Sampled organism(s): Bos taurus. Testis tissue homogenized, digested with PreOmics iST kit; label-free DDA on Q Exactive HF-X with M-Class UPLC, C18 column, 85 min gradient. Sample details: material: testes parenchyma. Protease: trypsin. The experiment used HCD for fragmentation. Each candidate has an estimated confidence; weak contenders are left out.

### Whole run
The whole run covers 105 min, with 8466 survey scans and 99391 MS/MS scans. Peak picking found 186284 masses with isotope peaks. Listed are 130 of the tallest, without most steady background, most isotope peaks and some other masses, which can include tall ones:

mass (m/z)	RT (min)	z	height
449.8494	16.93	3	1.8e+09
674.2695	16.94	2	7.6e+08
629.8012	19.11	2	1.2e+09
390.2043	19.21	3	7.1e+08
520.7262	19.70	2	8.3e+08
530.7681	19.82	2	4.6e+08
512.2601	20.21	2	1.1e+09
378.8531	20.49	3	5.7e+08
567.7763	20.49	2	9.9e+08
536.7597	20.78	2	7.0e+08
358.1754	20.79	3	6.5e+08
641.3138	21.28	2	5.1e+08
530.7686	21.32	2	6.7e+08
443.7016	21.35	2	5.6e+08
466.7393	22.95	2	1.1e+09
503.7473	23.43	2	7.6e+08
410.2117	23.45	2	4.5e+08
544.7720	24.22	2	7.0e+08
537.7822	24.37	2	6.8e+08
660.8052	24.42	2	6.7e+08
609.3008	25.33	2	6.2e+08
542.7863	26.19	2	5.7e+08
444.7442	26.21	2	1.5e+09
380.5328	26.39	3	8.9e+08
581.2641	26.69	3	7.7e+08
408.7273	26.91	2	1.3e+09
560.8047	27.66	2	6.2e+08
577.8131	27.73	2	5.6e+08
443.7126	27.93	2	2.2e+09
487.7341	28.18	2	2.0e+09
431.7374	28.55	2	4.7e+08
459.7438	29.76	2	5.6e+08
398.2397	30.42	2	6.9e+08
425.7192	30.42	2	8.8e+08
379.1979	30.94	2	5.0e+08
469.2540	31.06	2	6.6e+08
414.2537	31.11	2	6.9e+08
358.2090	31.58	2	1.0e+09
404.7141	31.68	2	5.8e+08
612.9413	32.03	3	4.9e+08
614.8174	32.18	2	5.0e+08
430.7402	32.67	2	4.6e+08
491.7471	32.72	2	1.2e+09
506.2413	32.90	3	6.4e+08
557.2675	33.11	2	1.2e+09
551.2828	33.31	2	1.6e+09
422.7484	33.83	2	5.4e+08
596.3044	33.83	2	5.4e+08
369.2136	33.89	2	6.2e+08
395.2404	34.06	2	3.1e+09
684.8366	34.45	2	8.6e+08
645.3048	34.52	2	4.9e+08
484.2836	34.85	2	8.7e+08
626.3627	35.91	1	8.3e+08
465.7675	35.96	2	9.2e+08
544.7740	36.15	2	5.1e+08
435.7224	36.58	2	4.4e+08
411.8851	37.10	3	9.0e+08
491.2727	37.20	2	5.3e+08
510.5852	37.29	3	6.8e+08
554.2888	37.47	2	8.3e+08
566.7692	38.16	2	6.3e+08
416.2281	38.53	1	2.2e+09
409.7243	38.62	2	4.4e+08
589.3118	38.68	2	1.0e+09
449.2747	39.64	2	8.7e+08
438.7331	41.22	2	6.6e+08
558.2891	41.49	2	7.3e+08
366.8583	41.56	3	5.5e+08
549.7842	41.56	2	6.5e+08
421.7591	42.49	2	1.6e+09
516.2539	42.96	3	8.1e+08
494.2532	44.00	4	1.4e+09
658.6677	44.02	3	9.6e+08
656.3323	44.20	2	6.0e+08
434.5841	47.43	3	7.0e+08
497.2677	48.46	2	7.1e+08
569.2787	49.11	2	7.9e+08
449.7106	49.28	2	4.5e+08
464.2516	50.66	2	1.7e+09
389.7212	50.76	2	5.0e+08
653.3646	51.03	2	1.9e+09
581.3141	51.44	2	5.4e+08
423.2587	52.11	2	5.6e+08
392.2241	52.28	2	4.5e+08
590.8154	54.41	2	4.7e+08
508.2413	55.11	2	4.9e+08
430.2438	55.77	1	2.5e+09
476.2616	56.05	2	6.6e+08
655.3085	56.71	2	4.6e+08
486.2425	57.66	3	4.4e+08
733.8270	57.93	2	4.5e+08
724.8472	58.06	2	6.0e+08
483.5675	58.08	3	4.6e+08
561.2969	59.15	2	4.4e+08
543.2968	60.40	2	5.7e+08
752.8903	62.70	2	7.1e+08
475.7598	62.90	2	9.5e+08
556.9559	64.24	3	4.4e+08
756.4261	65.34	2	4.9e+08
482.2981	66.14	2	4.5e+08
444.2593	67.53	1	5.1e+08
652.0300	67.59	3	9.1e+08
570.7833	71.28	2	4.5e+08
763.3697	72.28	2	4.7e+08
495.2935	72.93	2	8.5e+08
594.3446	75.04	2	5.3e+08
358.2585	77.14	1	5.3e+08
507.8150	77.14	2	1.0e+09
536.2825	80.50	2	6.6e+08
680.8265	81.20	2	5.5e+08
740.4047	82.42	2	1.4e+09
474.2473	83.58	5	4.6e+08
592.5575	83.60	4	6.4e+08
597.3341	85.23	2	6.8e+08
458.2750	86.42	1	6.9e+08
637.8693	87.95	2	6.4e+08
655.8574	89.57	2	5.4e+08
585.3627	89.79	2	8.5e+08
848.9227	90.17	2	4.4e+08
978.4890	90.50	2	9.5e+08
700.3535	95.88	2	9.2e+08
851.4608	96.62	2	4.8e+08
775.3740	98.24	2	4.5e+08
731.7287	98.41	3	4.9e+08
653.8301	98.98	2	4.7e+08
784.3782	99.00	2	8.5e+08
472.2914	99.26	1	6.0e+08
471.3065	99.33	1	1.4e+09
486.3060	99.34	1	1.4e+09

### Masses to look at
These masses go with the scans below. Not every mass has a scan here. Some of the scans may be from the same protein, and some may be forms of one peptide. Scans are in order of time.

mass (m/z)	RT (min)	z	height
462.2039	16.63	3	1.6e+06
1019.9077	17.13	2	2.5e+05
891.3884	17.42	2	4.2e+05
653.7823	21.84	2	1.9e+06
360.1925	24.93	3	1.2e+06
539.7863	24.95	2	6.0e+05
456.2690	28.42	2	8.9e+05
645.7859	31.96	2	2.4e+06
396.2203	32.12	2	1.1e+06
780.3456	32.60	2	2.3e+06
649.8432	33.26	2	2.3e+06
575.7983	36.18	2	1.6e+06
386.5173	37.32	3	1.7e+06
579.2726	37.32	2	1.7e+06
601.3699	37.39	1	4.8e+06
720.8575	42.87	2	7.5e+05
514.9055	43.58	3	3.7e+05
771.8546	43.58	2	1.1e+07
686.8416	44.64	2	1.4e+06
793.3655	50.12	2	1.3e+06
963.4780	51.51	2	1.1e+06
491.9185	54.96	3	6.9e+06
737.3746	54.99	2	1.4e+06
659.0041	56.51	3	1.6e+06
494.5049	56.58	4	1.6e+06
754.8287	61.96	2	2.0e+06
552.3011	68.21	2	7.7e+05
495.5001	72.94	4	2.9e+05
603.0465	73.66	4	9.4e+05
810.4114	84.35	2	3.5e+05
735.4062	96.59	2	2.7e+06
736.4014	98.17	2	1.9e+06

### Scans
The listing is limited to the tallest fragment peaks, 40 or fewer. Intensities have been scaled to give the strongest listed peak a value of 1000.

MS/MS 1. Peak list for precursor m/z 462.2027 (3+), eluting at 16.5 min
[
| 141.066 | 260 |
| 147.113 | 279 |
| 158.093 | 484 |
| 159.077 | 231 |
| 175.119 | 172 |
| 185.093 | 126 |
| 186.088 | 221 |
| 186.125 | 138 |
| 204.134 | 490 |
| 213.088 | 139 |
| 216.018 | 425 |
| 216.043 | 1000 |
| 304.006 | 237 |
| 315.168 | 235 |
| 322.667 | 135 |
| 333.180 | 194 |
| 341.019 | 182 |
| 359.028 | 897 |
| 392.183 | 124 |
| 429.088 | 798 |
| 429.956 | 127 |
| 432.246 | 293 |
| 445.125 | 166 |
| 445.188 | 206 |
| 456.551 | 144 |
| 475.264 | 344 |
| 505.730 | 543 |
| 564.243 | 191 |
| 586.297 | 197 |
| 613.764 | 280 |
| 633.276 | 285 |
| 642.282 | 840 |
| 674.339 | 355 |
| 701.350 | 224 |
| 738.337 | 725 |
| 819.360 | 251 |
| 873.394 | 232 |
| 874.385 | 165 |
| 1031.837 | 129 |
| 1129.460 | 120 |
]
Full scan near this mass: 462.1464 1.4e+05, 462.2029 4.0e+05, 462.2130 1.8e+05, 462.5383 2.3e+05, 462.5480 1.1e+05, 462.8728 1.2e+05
Interpreted peaks:
147.11  y1
204.13  y2
333.18  y3
432.25  y4
322.67  y6++
701.35  y7
873.39  y9
505.73  y10++
613.76  y12++
642.28  y13++
159.08  b2
186.13  y2-H2O
315.17  y3-H2O
633.28  y13-H2O++
141.07  b2-H2O
Match: TGSEHGDGPDVEGK
Reliability: 99%
From: GAGE domain-containing protein (LOC100848555, A0A3Q1MN52)

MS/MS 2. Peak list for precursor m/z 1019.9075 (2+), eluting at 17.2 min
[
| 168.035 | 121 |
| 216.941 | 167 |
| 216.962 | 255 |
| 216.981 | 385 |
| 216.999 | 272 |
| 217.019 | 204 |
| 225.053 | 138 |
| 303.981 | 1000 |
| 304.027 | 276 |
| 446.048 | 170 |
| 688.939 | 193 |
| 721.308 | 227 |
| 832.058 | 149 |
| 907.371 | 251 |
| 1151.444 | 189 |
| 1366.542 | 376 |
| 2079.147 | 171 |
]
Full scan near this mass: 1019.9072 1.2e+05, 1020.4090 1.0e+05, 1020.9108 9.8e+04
Interpreted peaks:
721.31  y7
907.37  y9
1151.44  y11
1366.54  y13
Match: GDVEGSQSQDEGEGSGESER
Reliability: 60%
From: Structural maintenance of chromosomes protein (smc3, Q6IEF4), if the peptide is right

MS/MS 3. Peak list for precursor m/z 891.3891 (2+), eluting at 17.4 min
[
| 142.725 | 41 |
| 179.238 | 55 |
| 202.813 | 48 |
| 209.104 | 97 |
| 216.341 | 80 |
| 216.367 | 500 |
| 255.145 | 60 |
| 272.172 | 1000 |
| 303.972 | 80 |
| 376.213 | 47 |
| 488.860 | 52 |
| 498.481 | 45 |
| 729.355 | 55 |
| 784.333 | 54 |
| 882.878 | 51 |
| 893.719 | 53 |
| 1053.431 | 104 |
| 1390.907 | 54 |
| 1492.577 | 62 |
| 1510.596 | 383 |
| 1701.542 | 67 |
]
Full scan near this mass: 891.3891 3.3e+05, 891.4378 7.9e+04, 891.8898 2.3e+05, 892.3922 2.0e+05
Interpreted peaks:
272.17  y2
729.36  y7
209.10  b2
784.33  b9
1053.43  b12
1510.60  b17
255.15  y2-NH3
1492.58  b17-H2O
882.88  precursor-NH3++
Match: HAEASSGSGPGDTGPSDPR
Reliability: 60%
From: Zinc finger CCCH domain-containing protein 4 (ZC3H4, A0AAA9SY77), if the peptide is right

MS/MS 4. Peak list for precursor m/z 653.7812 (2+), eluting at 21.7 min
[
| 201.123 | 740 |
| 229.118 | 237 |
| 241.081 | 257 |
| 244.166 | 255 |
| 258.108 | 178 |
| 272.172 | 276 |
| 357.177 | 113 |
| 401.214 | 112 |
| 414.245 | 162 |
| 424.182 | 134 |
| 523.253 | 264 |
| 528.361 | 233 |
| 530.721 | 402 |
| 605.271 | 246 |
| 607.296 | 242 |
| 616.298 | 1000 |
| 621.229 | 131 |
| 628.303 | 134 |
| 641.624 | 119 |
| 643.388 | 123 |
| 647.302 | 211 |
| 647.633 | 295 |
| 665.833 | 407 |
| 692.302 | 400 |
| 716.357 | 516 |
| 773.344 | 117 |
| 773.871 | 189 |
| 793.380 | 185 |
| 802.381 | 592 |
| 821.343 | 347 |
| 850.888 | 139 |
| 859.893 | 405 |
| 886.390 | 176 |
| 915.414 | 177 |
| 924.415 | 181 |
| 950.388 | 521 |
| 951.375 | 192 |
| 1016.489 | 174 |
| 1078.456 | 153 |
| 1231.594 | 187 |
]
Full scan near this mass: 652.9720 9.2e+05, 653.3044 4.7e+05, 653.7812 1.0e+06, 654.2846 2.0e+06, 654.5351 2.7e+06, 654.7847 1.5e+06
Interpreted peaks:
272.17  y2
401.21  y3
605.27  y5
692.30  y6
821.34  y7
950.39  y8
1078.46  y9
229.12  b2
357.18  b3
628.30  y6-CH4SO
886.39  y8-CH4SO
530.72  y9-H2O++
201.12  a2
Match: DIQEESGM(ox)EPR
Reliability: 99%
From: CAAX prenyl protease (ZMPSTE24, E1BMF2)

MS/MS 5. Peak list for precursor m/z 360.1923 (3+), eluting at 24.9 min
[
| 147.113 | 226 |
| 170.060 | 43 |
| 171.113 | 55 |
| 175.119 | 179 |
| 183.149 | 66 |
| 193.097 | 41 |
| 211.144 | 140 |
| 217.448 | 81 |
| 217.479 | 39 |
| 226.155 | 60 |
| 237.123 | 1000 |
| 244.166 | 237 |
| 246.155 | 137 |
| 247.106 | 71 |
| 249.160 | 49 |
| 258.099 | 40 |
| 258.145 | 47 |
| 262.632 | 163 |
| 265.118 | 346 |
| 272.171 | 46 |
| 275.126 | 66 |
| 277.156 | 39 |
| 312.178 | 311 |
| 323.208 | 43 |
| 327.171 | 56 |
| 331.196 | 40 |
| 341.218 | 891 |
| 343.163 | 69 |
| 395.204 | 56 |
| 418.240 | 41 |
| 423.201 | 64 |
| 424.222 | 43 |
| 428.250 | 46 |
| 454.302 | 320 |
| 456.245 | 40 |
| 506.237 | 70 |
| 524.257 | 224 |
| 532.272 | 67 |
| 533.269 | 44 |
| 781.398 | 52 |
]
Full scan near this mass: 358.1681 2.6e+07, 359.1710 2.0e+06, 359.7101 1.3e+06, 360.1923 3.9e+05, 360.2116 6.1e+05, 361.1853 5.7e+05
Interpreted peaks:
175.12  y1
312.18  y2
524.26  y4
262.63  y4++
781.40  y7
327.17  y9+++
424.22  b5-H2O
Match: VPTSGIPDHR
Reliability: 90%
From: Mitochondrial antiviral-signaling protein (MAVS, A0A3Q1MIH6)

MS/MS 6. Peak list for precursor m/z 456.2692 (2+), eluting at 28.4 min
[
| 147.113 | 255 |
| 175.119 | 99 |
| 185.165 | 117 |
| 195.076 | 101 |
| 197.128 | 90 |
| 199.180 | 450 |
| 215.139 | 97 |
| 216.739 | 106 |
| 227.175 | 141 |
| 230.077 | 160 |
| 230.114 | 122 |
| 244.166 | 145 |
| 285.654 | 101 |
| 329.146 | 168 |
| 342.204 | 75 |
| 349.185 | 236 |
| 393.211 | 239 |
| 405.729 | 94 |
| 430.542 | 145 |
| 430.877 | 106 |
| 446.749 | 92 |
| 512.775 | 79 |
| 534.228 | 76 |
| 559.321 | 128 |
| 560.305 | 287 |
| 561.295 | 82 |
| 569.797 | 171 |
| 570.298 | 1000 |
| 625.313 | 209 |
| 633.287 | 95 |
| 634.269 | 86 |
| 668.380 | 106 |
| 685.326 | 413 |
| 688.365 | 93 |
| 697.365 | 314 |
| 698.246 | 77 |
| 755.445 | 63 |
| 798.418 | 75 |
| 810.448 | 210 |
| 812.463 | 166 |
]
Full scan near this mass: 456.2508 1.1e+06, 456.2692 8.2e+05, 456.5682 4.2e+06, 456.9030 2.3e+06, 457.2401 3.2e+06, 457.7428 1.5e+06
Interpreted peaks:
147.11  y1
244.17  y2
755.45  y9
812.46  y10
668.38  b9
Match: VGGGAALAAPK
Reliability: 90%
From: Semaphorin-4A (SEMA4A, Q5EA85)

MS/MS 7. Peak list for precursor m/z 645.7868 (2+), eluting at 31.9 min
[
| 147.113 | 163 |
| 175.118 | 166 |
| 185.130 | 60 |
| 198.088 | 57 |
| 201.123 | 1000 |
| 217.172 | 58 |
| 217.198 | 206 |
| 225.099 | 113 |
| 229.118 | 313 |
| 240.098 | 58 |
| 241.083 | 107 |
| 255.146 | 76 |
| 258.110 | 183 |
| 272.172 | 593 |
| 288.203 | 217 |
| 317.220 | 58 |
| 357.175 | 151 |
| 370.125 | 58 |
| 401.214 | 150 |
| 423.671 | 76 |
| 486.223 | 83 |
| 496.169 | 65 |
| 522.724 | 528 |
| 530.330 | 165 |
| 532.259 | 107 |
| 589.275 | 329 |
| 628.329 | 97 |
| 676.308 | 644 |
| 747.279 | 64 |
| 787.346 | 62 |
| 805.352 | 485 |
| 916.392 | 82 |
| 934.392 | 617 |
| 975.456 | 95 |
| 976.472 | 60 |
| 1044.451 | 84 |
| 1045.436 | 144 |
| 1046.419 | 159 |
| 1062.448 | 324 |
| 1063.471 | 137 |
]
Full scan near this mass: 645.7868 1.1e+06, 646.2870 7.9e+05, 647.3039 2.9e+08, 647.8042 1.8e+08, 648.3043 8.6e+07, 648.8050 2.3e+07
Relative to scan 4, this peptide measures about 15.99 Da lighter. The peaks in common include scan 4's b2, b3, y2 and y3. Shifted by that mass: scan 4's y5 to 589.28, y6 to 676.31, y7 to 805.35, y8 to 934.39, y9 to 1062.45.
Interpreted peaks:
175.12  y1
272.17  y2
401.21  y3
532.26  y4
589.28  y5
676.31  y6
805.35  y7
934.39  y8
1062.45  y9
229.12  b2
357.18  b3
486.22  b4
255.15  y2-NH3
787.35  y7-H2O
1044.45  y9-H2O
522.72  y9-H2O++
201.12  a2
240.10  internal-QE-H2O
258.11  internal-QE
Match: DIQEESGMEPR
Reliability: 99%
From: CAAX prenyl protease (ZMPSTE24, E1BMF2)

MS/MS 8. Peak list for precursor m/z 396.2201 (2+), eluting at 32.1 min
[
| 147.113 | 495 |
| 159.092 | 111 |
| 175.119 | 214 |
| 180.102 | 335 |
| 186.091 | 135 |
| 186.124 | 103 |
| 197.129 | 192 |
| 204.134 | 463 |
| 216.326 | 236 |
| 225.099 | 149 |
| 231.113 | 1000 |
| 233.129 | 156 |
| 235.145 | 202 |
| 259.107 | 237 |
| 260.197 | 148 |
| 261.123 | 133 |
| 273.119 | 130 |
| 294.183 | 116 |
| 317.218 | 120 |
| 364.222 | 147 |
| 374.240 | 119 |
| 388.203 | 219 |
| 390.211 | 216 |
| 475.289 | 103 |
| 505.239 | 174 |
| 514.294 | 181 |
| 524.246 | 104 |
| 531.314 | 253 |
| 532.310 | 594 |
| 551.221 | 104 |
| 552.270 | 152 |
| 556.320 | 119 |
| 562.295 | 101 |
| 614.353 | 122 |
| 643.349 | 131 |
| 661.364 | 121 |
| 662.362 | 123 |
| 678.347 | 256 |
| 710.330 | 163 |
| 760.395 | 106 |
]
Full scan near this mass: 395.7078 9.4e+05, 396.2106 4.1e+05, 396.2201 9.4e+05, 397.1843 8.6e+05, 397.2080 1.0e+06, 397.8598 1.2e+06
Interpreted peaks:
147.11  y1
204.13  y2
317.22  y3
531.31  y5
678.35  y6
261.12  b2
186.12  y2-H2O
514.29  y5-NH3
614.35  y6-CH4SO
197.13  b2-CH4SO
233.13  a2
364.22  precursor-CH4SO++
Match: LM(ox)DVIGK
Reliability: 99%
From: Probable ATP-dependent RNA helicase DDX4 (DDX4, Q5W5U4)

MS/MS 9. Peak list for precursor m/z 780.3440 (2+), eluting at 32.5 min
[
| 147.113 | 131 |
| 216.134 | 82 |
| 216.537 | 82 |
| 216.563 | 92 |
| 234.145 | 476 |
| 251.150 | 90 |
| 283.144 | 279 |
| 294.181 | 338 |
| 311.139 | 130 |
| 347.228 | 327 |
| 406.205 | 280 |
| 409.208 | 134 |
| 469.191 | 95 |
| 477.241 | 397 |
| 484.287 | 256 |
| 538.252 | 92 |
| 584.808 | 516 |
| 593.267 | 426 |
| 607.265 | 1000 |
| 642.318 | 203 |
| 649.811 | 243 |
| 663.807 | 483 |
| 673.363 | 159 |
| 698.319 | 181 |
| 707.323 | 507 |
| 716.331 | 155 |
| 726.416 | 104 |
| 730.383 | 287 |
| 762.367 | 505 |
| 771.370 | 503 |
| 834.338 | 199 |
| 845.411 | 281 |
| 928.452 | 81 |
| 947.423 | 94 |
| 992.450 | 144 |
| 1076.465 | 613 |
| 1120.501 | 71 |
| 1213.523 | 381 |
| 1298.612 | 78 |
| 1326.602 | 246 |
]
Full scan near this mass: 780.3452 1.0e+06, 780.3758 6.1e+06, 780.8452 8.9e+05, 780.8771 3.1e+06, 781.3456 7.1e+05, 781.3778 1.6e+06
Interpreted peaks:
406.21  y4
477.24  y5
673.36  y7
730.38  y8
845.41  y9
992.45  y10
1120.50  y11
311.14  b2
928.45  y10-CH4SO
283.14  a2
Match: FYEQM(ox)N(deam)GPVAGSSR
Reliability: 99%
From: Elongation factor 1-delta (EEF1D, A5D989)

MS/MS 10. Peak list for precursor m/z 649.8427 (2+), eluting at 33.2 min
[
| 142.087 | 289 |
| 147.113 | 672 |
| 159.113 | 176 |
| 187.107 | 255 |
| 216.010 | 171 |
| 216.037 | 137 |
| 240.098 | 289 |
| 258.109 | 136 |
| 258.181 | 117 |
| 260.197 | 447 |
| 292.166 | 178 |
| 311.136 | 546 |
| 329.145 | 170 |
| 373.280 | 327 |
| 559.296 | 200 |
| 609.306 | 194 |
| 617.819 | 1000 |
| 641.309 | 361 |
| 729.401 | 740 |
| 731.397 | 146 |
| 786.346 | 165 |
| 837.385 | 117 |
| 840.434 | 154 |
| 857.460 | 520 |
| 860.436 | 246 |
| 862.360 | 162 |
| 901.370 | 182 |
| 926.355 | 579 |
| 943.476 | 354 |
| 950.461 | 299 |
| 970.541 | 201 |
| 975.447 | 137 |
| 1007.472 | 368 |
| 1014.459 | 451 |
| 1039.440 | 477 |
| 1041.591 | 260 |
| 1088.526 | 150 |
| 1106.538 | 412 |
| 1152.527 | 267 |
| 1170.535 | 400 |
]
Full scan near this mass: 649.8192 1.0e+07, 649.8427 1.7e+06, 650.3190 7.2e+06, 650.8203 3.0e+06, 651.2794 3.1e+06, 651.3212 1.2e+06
Interpreted peaks:
559.30  y4
729.40  y6
857.46  y7
970.54  y8
1041.59  y9
258.11  b2
329.15  b3
840.43  y7-NH3
240.10  b2-H2O
311.14  b3-H2O
609.31  b6-H2O
Match: EQALQGLQQQR
Reliability: 99%
From: Early endosome antigen 1 (EEA1, A0AAA9T7M1)
Another precursor seems to contribute: KYM(ox)EENDLLK, charge 2, m/z 649.82; its peaks: y1 147.11, y2 260.20, b2 292.17, y3 373.28, y6 731.40, y7 860.44, b7 926.36, y8 1007.47, b8 1039.44, b9 1152.53, y9 1170.54

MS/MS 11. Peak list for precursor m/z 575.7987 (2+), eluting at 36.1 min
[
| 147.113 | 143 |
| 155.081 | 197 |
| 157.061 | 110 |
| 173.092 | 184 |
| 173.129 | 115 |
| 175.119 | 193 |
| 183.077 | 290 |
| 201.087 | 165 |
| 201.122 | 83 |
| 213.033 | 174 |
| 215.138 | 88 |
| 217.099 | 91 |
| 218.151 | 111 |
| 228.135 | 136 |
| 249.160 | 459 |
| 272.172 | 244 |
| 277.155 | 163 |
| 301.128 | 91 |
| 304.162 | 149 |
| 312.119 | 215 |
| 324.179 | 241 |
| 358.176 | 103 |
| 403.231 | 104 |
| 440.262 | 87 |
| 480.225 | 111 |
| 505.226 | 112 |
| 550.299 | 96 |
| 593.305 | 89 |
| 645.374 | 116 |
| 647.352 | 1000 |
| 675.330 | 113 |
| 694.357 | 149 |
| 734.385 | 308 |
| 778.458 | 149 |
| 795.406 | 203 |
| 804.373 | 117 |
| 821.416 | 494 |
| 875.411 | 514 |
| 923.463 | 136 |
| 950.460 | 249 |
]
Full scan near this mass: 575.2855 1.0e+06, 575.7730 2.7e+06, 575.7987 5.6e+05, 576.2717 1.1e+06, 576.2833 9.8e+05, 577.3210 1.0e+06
Interpreted peaks:
175.12  y1
480.23  y4
593.31  y5
694.36  y6
795.41  y7
923.46  y8
228.14  b2
Match: LNQTTLMSSR
Reliability: 90%
From: Cytochrome c oxidase subunit 2 (MT-CO2, P68530)

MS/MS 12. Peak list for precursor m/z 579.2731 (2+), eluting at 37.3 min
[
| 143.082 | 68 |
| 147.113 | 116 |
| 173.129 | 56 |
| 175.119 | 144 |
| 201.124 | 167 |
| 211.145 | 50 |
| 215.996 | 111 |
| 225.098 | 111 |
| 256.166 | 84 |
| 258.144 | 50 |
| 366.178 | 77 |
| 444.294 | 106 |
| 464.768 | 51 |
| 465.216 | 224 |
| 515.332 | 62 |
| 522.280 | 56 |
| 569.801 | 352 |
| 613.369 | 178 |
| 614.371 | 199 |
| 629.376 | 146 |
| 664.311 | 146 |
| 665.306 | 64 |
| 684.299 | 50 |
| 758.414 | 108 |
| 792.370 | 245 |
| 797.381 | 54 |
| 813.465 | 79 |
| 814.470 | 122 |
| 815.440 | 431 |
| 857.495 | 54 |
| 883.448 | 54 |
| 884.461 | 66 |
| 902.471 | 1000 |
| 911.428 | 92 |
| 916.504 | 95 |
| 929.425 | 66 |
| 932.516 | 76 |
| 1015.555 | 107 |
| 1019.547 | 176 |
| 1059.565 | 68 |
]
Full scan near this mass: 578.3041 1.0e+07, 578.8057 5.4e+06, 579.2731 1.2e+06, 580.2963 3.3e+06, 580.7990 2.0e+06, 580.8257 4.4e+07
Interpreted peaks:
175.12  y1
664.31  y4
792.37  y5
929.43  y6
465.22  y6++
366.18  b3
201.12  a2
Match: DLHQYYYR
Reliability: 99%
From: N-sulfoglucosamine sulfohydrolase (SGSH, E1BFX4)
Another precursor seems to contribute: AAISGENAGLVR, charge 2, m/z 579.32; its peaks: b2 143.08, b3 256.17, y4 444.29, y5 515.33, y6 629.38, y7 758.41, y8 815.44, y9 902.47, y10 1015.56

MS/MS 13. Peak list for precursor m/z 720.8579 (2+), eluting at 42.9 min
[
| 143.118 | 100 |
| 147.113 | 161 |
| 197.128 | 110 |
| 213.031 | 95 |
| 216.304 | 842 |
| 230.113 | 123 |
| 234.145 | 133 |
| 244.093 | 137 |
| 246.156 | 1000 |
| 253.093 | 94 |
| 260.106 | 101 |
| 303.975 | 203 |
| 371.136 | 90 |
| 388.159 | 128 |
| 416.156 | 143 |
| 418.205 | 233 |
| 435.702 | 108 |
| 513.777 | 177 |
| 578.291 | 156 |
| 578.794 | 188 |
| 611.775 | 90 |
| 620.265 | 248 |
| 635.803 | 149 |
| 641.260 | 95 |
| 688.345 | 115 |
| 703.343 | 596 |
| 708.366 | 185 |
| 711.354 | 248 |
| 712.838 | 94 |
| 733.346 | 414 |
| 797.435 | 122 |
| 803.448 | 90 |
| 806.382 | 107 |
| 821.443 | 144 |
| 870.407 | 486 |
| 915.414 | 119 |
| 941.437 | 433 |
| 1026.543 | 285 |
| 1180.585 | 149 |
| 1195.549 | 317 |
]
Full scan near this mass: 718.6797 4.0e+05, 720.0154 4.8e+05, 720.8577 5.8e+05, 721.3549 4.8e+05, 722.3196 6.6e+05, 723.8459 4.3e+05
Interpreted peaks:
246.16  y2
418.21  y4
620.27  y6
733.35  y7
870.41  y8
435.70  y8++
941.44  y9
578.29  y11++
635.80  y12++
708.37  b7
821.44  b8
1195.55  b12
803.45  b8-H2O
143.12  a2
244.09  internal-GDA
578.79  y11++ isotope
Match: AVDTLAHLSDGDAR
Reliability: 99%
From: ATPase WRNIP1 (WRNIP1, A6QR70)

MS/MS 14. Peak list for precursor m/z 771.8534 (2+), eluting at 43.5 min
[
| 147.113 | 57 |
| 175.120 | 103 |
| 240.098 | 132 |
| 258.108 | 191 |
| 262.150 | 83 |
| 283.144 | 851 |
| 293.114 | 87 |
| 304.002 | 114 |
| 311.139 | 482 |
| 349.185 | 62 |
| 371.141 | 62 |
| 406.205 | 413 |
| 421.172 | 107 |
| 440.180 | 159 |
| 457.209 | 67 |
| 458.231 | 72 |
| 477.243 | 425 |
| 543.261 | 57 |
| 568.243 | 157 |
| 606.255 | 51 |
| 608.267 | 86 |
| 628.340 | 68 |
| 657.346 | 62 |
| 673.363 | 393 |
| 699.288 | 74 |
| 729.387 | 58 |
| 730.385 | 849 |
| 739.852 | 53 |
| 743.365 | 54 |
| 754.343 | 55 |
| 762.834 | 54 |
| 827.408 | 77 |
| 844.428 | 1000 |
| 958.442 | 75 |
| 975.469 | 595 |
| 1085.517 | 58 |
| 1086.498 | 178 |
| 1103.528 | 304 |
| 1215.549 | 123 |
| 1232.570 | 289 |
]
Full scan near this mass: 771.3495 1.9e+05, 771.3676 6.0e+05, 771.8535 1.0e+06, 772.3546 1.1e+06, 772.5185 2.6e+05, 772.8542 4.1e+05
Against scan 9, the neutral mass is about 16.98 Da lighter. Shared peaks include scan 9's b2, y4, y5, y7 and y8. Shifted by that mass: that scan's y10 to 975.47, y11 to 1103.53.
Interpreted peaks:
175.12  y1
262.15  y2
349.19  y3
406.21  y4
477.24  y5
673.36  y7
730.39  y8
844.43  y9
975.47  y10
1103.53  y11
1232.57  y12
311.14  b2
440.18  b3
568.24  b4
699.29  b5
827.41  y9-NH3
958.44  y10-NH3
1085.52  y11-H2O
1086.50  y11-NH3
543.26  y11-H2O++
1215.55  y12-NH3
283.14  a2
240.10  internal-EQ-H2O
258.11  internal-EQ
293.11  internal-YE
421.17  internal-YEQ
Match: FYEQMNGPVAGSSR
Reliability: 99%
From: Elongation factor 1-delta (EEF1D, A5D989)

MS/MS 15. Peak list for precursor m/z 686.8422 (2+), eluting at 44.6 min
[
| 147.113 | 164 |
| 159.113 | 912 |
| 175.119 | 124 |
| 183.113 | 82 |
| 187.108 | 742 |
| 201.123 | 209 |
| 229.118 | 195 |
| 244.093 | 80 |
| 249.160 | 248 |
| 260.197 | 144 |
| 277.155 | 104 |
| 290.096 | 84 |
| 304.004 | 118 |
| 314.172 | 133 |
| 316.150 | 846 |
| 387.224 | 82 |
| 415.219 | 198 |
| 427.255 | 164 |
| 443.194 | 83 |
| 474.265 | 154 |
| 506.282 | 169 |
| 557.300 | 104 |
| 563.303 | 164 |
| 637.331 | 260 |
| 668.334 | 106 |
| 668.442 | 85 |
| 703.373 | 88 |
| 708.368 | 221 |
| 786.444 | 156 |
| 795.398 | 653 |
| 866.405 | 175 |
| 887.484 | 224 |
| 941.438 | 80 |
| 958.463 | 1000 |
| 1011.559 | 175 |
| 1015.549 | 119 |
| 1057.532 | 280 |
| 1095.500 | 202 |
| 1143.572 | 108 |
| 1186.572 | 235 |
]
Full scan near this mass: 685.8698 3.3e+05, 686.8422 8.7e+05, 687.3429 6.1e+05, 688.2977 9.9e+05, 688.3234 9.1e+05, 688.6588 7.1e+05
Interpreted peaks:
147.11  y1
474.27  y4
637.33  y5
708.37  y6
795.40  y7
958.46  y8
1057.53  y9
1186.57  y10
187.11  b2
316.15  b3
415.22  b4
941.44  y8-NH3
159.11  a2
387.22  a4
201.12  internal-VE-CO
229.12  internal-VE
Match: SVEVYSAYNNVK
Reliability: 99%
From: ATPase WRNIP1 (WRNIP1, A6QR70)

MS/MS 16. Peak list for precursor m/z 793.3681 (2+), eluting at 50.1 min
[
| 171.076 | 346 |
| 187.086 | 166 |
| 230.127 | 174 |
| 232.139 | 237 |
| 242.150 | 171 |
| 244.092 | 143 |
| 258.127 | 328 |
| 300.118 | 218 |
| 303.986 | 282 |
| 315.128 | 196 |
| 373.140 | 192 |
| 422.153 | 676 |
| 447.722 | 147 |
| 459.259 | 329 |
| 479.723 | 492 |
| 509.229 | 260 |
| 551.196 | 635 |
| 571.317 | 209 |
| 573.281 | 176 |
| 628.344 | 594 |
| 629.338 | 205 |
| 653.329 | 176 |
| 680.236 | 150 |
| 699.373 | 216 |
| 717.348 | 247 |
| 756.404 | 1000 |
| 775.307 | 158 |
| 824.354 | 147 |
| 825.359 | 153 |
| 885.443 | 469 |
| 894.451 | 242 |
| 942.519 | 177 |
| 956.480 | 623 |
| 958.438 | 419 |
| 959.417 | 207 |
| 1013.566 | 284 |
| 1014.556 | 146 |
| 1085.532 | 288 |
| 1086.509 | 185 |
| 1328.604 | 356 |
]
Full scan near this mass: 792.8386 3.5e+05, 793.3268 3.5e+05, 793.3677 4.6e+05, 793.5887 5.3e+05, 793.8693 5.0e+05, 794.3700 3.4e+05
Interpreted peaks:
232.14  y2
571.32  y5
628.34  y6
699.37  y7
756.40  y8
885.44  y9
956.48  y10
1085.53  y11
1328.60  y13
258.13  b2
230.13  a2
315.13  internal-EGAG
Match: AWDQEAEGAGPELGR
Reliability: 99%
From: Aldehyde dehydrogenase family 16 member A1 (ALDH16A1, A6QR56)

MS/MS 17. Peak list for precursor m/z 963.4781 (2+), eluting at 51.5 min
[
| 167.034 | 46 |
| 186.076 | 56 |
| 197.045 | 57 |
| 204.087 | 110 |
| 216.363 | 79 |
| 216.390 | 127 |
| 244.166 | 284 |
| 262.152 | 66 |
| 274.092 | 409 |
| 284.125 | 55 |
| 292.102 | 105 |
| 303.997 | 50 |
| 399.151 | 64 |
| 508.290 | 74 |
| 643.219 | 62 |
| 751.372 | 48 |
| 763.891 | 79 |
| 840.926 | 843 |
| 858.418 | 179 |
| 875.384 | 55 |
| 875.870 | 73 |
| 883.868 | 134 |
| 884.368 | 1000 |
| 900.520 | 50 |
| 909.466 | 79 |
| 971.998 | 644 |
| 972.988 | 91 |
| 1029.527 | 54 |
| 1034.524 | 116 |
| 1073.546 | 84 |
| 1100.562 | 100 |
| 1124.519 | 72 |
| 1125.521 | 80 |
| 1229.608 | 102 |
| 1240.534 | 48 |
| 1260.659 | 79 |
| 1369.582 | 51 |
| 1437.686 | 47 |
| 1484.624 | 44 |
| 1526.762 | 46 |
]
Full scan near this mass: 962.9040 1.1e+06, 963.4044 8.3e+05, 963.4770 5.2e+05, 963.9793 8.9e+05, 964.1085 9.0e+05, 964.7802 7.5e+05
Interpreted peaks:
244.17  y2
1029.53  y9
1100.56  y10
1229.61  y11
1526.76  y14
763.89  y14++
840.93  y16++
Match: SASPGPSLEASQQELAEPK
Reliability: 90%
From: GAGE domain-containing protein (LOC100848555, A0A3Q1MN52)

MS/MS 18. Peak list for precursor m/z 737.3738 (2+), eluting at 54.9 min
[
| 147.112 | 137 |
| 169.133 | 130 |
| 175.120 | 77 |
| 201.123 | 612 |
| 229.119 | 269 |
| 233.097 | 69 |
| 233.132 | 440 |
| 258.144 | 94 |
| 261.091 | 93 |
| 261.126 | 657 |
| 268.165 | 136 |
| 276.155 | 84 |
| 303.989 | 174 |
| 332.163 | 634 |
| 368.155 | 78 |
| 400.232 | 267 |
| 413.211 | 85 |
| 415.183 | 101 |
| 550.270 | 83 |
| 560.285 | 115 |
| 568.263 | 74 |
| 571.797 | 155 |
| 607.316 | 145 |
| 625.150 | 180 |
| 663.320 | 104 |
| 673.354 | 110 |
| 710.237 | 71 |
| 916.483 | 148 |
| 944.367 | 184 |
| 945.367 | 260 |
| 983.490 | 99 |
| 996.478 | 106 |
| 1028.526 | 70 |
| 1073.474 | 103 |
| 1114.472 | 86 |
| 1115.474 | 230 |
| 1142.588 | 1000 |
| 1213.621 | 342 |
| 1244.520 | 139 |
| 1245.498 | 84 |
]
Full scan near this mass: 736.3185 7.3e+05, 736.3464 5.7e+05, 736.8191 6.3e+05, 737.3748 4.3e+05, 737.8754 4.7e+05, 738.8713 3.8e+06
Interpreted peaks:
147.11  y1
276.16  y2
413.21  y3
560.29  y4
916.48  y8
1142.59  y10
571.80  y10++
1213.62  y11
607.32  y11++
261.13  b2
332.16  b3
258.14  y2-H2O
268.17  b3-CH4SO
233.13  a2
201.12  internal-SL
Match: M(ox)IAPEGSLVFHEK
Reliability: 99%
From: Phosphatidylinositol transfer protein beta isoform (PITPNB, Q9TR36)

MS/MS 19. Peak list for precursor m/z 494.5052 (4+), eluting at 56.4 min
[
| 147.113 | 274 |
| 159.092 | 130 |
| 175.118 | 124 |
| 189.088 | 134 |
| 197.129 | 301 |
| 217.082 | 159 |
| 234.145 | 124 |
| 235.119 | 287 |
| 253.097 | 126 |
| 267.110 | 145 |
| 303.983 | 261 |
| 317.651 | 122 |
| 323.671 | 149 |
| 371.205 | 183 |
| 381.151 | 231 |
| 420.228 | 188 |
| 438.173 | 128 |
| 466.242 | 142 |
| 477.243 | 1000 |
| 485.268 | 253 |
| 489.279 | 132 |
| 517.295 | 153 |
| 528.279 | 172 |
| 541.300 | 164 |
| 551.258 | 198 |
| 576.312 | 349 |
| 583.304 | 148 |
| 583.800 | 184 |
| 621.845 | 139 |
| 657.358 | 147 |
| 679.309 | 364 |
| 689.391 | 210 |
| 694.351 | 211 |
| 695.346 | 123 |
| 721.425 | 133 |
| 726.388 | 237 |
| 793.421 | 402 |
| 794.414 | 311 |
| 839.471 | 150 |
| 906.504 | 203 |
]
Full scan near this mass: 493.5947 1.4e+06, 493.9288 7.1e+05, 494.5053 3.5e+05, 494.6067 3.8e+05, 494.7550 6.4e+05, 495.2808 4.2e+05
Interpreted peaks:
147.11  y1
234.15  y2
371.21  y3
726.39  y6
839.47  y7
528.28  y9++
381.15  b3
438.17  b4
551.26  b5
679.31  b6
583.30  y10-H2O++
583.80  y10-NH3++
466.24  internal-QLHS
Match: DQHGLQLQSEINQLHSK
Reliability: 99%
From: Early endosome antigen 1 (EEA1, A0AAA9T7M1)

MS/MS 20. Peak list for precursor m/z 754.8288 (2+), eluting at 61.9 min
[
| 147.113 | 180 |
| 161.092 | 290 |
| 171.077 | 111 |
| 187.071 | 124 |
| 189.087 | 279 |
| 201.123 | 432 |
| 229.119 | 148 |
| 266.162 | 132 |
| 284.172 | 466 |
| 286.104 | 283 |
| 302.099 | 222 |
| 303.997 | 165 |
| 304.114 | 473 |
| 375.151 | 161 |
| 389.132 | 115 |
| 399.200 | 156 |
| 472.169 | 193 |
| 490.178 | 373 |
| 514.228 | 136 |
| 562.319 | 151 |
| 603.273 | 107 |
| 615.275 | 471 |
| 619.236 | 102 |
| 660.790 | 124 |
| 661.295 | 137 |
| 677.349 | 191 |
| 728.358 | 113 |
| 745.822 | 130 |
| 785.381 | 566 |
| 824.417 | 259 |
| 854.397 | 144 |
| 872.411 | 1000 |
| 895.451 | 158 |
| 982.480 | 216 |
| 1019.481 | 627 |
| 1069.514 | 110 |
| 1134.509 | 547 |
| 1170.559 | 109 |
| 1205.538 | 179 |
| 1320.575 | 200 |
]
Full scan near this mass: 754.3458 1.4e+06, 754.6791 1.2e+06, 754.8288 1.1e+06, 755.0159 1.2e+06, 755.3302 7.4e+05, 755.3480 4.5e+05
Interpreted peaks:
147.11  y1
284.17  y2
399.20  y3
514.23  y4
615.28  y5
728.36  y6
785.38  y7
872.41  y8
1019.48  y9
1134.51  y10
1205.54  y11
603.27  y11++
1320.58  y12
660.79  y12++
189.09  b2
304.11  b3
375.15  b4
490.18  b5
266.16  y2-H2O
854.40  y8-H2O
171.08  b2-H2O
286.10  b3-H2O
472.17  b5-H2O
619.24  b6-H2O
161.09  a2
745.82  precursor-H2O++
187.07  internal-DA
302.10  internal-DAD
389.13  internal-SDAD
661.30  y12++ isotope
Match: TSDADFSGITDDHK
Reliability: 99%
From: Endopin 2B (Q5J801)

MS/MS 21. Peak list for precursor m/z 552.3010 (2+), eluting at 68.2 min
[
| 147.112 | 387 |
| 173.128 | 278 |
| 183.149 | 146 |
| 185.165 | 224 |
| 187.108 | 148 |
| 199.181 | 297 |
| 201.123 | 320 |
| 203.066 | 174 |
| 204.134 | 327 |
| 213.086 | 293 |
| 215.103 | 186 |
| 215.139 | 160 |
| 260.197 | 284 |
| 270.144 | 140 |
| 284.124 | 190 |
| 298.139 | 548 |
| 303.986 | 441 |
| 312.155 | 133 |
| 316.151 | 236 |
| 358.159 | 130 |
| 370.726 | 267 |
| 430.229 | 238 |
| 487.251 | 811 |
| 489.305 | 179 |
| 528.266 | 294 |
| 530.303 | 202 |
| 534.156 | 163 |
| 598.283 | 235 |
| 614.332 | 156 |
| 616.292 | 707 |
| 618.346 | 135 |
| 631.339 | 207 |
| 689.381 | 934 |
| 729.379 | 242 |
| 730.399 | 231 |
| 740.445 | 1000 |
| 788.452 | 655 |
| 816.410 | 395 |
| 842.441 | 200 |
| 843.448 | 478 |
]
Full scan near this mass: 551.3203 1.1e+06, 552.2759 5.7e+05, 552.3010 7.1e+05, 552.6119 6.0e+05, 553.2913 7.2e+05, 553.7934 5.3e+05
Interpreted peaks:
147.11  y1
489.31  y5
618.35  y6
689.38  y7
788.45  y8
203.07  b2
316.15  b3
201.12  y2-NH3
298.14  b3-H2O
Match: DSLVAELSAAK
Reliability: 99%
From: Early endosome antigen 1 (EEA1, A0AAA9T7M1)
Another precursor seems to contribute: VDIEAPDVSLEGPEGK, charge 3, m/z 552.28; its peaks: y2 204.13, b2 215.10, y4 430.23, y5 487.25, b5 528.27, y6 616.29, y7 729.38, y8 816.41

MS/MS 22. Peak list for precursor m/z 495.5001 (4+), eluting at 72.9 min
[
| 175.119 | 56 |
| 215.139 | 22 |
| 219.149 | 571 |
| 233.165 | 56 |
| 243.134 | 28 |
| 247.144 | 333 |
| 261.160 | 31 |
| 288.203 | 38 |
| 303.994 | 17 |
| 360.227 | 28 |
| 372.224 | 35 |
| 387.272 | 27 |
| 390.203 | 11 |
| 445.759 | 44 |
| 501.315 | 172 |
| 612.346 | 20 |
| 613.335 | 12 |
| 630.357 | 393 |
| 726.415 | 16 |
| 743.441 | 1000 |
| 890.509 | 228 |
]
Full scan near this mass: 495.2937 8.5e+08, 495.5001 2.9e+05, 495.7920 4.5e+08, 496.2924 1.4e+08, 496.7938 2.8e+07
Interpreted peaks:
175.12  y1
501.32  y4
630.36  y5
743.44  y6
372.22  y6++
890.51  y7
445.76  y7++
612.35  y5-H2O
613.34  y5-NH3
726.42  y6-NH3
215.14  internal-LE-CO
233.17  internal-FL-CO
243.13  internal-LE
261.16  internal-FL
390.20  internal-FLE
Match: DVIC(cam)FHAEDFLEVVQR as its M+2 isotope
Reliability: 90%
From: Round spermatid basic protein 1 like (RSBN1L, F1MQD6)

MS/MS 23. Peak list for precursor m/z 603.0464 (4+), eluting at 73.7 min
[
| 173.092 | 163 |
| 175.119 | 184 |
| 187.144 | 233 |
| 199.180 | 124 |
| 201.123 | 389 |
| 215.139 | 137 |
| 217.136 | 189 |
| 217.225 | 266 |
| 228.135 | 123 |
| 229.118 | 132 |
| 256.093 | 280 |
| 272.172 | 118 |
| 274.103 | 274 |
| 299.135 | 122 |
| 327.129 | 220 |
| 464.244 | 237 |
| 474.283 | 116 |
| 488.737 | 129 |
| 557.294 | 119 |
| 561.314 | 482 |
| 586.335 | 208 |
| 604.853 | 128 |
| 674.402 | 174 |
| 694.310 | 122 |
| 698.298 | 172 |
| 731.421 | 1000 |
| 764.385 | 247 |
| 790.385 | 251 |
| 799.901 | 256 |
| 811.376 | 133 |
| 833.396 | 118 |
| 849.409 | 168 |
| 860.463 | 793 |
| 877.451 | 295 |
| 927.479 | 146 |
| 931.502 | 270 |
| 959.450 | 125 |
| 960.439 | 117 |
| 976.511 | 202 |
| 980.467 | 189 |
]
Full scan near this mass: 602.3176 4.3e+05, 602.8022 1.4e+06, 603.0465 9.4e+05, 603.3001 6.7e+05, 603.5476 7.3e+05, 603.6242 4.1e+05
Interpreted peaks:
175.12  y1
272.17  y2
586.34  y5
877.45  y7
976.51  y8
557.29  y9++
764.39  y13++
799.90  y14++
698.30  b6
811.38  b7
Match: AC(cam)EHTVLADEVAHVYQSNLPR
Reliability: 90%
From: Mitochondrial antiviral-signaling protein (MAVS, A0A3Q1MIH6)
Another precursor seems to contribute: GDTAEGLSWLR, charge 2, m/z 602.80; its peaks: b3 274.10, y3 474.28, y4 561.31, y5 674.40, y6 731.42, y7 860.46, y8 931.50

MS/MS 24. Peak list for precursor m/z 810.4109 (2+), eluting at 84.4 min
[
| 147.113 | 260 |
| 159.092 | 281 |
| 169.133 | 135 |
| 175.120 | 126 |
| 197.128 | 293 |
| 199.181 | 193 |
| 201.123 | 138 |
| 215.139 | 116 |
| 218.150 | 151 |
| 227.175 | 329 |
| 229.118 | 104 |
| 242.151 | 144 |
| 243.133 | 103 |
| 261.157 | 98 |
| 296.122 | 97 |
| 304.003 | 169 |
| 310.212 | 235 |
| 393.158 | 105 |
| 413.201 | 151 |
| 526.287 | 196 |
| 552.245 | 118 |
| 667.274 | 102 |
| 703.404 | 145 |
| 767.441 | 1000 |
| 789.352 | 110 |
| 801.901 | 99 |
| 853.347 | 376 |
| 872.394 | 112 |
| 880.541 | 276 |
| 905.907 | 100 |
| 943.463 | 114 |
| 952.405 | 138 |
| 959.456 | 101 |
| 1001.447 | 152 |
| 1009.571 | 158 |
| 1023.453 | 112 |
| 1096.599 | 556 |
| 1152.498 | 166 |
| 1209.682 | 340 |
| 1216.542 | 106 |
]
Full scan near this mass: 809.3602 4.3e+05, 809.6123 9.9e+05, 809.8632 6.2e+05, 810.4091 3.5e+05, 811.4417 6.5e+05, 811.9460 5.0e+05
Interpreted peaks:
175.12  y1
552.25  y4
667.27  y5
853.35  y6
952.41  y7
1023.45  y8
1152.50  y9
227.18  b2
789.35  y6-CH4SO
959.46  y8-CH4SO
199.18  a2
801.90  precursor-NH3++
159.09  Imm-W
Match: LLIQEAVWDETM(ox)R
Reliability: 99%
From: Aldehyde dehydrogenase family 16 member A1 (ALDH16A1, A6QR56)

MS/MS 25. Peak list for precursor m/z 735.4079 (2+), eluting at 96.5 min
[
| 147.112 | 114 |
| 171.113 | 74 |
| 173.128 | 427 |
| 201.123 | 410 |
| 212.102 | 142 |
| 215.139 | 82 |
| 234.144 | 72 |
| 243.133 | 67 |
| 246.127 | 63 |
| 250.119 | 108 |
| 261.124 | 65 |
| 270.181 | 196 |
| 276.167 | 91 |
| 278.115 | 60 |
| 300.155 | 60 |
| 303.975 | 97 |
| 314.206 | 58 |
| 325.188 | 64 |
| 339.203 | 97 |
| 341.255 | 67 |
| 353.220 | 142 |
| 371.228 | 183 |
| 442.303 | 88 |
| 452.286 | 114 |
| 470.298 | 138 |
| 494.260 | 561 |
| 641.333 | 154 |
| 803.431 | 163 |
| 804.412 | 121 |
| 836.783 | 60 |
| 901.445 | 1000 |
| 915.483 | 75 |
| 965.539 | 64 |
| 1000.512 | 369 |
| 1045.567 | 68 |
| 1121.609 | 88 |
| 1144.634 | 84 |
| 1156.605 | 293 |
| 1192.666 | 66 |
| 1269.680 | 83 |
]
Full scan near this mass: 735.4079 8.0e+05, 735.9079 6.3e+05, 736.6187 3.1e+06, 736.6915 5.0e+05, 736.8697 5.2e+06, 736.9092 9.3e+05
Interpreted peaks:
147.11  y1
234.14  y2
494.26  y4
641.33  y5
901.45  y7
1000.51  y8
1156.61  y10
1269.68  y11
201.12  b2
314.21  b3
371.23  b4
470.30  b5
353.22  b4-H2O
452.29  b5-H2O
173.13  a2
442.30  a5
171.11  internal-IG
261.12  internal-PY
270.18  internal-IGV
Match: SIIGVVPYFPYSK
Reliability: 99%
From: Phosphoribosyl pyrophosphate synthase-associated protein 2 (PRPSAP2, A2VDS0)

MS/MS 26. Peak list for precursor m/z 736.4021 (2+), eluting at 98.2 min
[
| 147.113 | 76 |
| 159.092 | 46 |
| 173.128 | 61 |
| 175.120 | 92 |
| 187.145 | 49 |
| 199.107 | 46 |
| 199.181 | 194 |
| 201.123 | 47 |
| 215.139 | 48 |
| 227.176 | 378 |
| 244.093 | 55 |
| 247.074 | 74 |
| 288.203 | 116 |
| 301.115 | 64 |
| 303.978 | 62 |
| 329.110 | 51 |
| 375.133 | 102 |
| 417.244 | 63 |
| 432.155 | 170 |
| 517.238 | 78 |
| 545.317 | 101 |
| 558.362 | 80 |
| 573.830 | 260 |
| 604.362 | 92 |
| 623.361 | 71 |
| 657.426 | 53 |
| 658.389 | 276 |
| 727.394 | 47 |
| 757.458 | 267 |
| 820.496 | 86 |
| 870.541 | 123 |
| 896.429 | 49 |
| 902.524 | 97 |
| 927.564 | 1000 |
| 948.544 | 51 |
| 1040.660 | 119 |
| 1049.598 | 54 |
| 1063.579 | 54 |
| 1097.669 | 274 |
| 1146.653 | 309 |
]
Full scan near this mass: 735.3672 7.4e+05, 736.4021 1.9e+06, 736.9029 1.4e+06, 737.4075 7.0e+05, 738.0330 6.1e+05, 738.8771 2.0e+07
Interpreted peaks:
175.12  y1
288.20  y2
417.24  y3
658.39  y5
757.46  y6
870.54  y7
927.56  y8
1097.67  y10
247.07  b2
375.13  b3
432.16  b4
604.36  y11-H2O++
727.39  precursor-H2O++
244.09  internal-DQ
301.12  internal-DQG
Match: MDQGIGLVLQELR
Reliability: 99%
From: N-sulfoglucosamine sulfohydrolase (SGSH, E1BFX4)
Another precursor seems to contribute: LLVPTQYVGAIIGK, charge 2, m/z 736.45; its peaks: y1 147.11, b2 227.18, y6 558.36, y7 657.43, y8 820.50, y10 1049.60, y11 1146.65

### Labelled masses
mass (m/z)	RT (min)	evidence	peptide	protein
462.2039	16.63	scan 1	TGSEHGDGPDVEGK	GAGE domain-containing protein (A0A3Q1MN52)
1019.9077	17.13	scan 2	GDVEGSQSQDEGEGSGESER (uncertain)	smc3, if the peptide is right
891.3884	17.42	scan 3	HAEASSGSGPGDTGPSDPR (uncertain)	ZC3H4, if the peptide is right
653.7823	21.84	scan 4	DIQEESGM(ox)EPR	ZMPSTE24
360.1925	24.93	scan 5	VPTSGIPDHR	MAVS
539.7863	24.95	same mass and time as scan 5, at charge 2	VPTSGIPDHR	MAVS
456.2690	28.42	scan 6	VGGGAALAAPK	SEMA4A
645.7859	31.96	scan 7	DIQEESGMEPR	ZMPSTE24
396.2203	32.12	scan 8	LM(ox)DVIGK	DDX4
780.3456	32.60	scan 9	FYEQM(ox)N(deam)GPVAGSSR	EEF1D
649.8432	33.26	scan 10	EQALQGLQQQR	EEA1
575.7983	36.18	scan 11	LNQTTLMSSR	MT-CO2
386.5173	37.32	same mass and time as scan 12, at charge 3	DLHQYYYR	SGSH
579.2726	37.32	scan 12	DLHQYYYR	SGSH
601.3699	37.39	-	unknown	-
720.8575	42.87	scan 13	AVDTLAHLSDGDAR	WRNIP1
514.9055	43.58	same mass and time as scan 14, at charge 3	FYEQMNGPVAGSSR	EEF1D
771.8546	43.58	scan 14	FYEQMNGPVAGSSR	EEF1D
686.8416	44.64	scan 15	SVEVYSAYNNVK	WRNIP1
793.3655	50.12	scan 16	AWDQEAEGAGPELGR	ALDH16A1
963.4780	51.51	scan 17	SASPGPSLEASQQELAEPK	GAGE domain-containing protein (A0A3Q1MN52)
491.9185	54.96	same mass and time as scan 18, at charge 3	M(ox)IAPEGSLVFHEK	PITPNB
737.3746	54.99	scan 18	M(ox)IAPEGSLVFHEK	PITPNB
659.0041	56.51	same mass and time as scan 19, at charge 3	DQHGLQLQSEINQLHSK	EEA1
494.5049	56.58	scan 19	DQHGLQLQSEINQLHSK	EEA1
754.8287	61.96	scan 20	TSDADFSGITDDHK	Endopin 2B (Q5J801)
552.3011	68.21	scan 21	DSLVAELSAAK	EEA1
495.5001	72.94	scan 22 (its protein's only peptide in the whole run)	DVIC(cam)FHAEDFLEVVQR as its M+2 isotope	RSBN1L (rests on one peptide)
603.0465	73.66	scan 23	AC(cam)EHTVLADEVAHVYQSNLPR	MAVS
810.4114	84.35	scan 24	LLIQEAVWDETM(ox)R	ALDH16A1
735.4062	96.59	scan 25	SIIGVVPYFPYSK	PRPSAP2
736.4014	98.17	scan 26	MDQGIGLVLQELR	SGSH

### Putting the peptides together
- Scans 1 and 17: 2 peptides of GAGE domain-containing protein (LOC100848555, A0A3Q1MN52). These scans cover residues 58-90 of its 110 residues.
- Scans 5 and 23: 2 peptides of Mitochondrial antiviral-signaling protein (MAVS, A0A3Q1MIH6). These scans cover residues 173-193 and 435-444 of its 615 residues.
- Scans 10, 19 and 21: 3 peptides of Early endosome antigen 1 (EEA1, A0AAA9T7M1). These scans cover residues 461-477, 802-812 and 904-914 of its 1466 residues.
- Scans 12 and 26: 2 peptides of N-sulfoglucosamine sulfohydrolase (SGSH, E1BFX4). These scans cover residues 254-266 and 434-441 of its 510 residues.
- Scans 13 and 15: 2 peptides of ATPase WRNIP1 (WRNIP1, A6QR70). These scans cover residues 401-414 and 563-574 of its 638 residues.
- Scans 16 and 24: 2 peptides of Aldehyde dehydrogenase family 16 member A1 (ALDH16A1, A6QR56). These scans cover residues 309-321 and 772-786 of its 800 residues.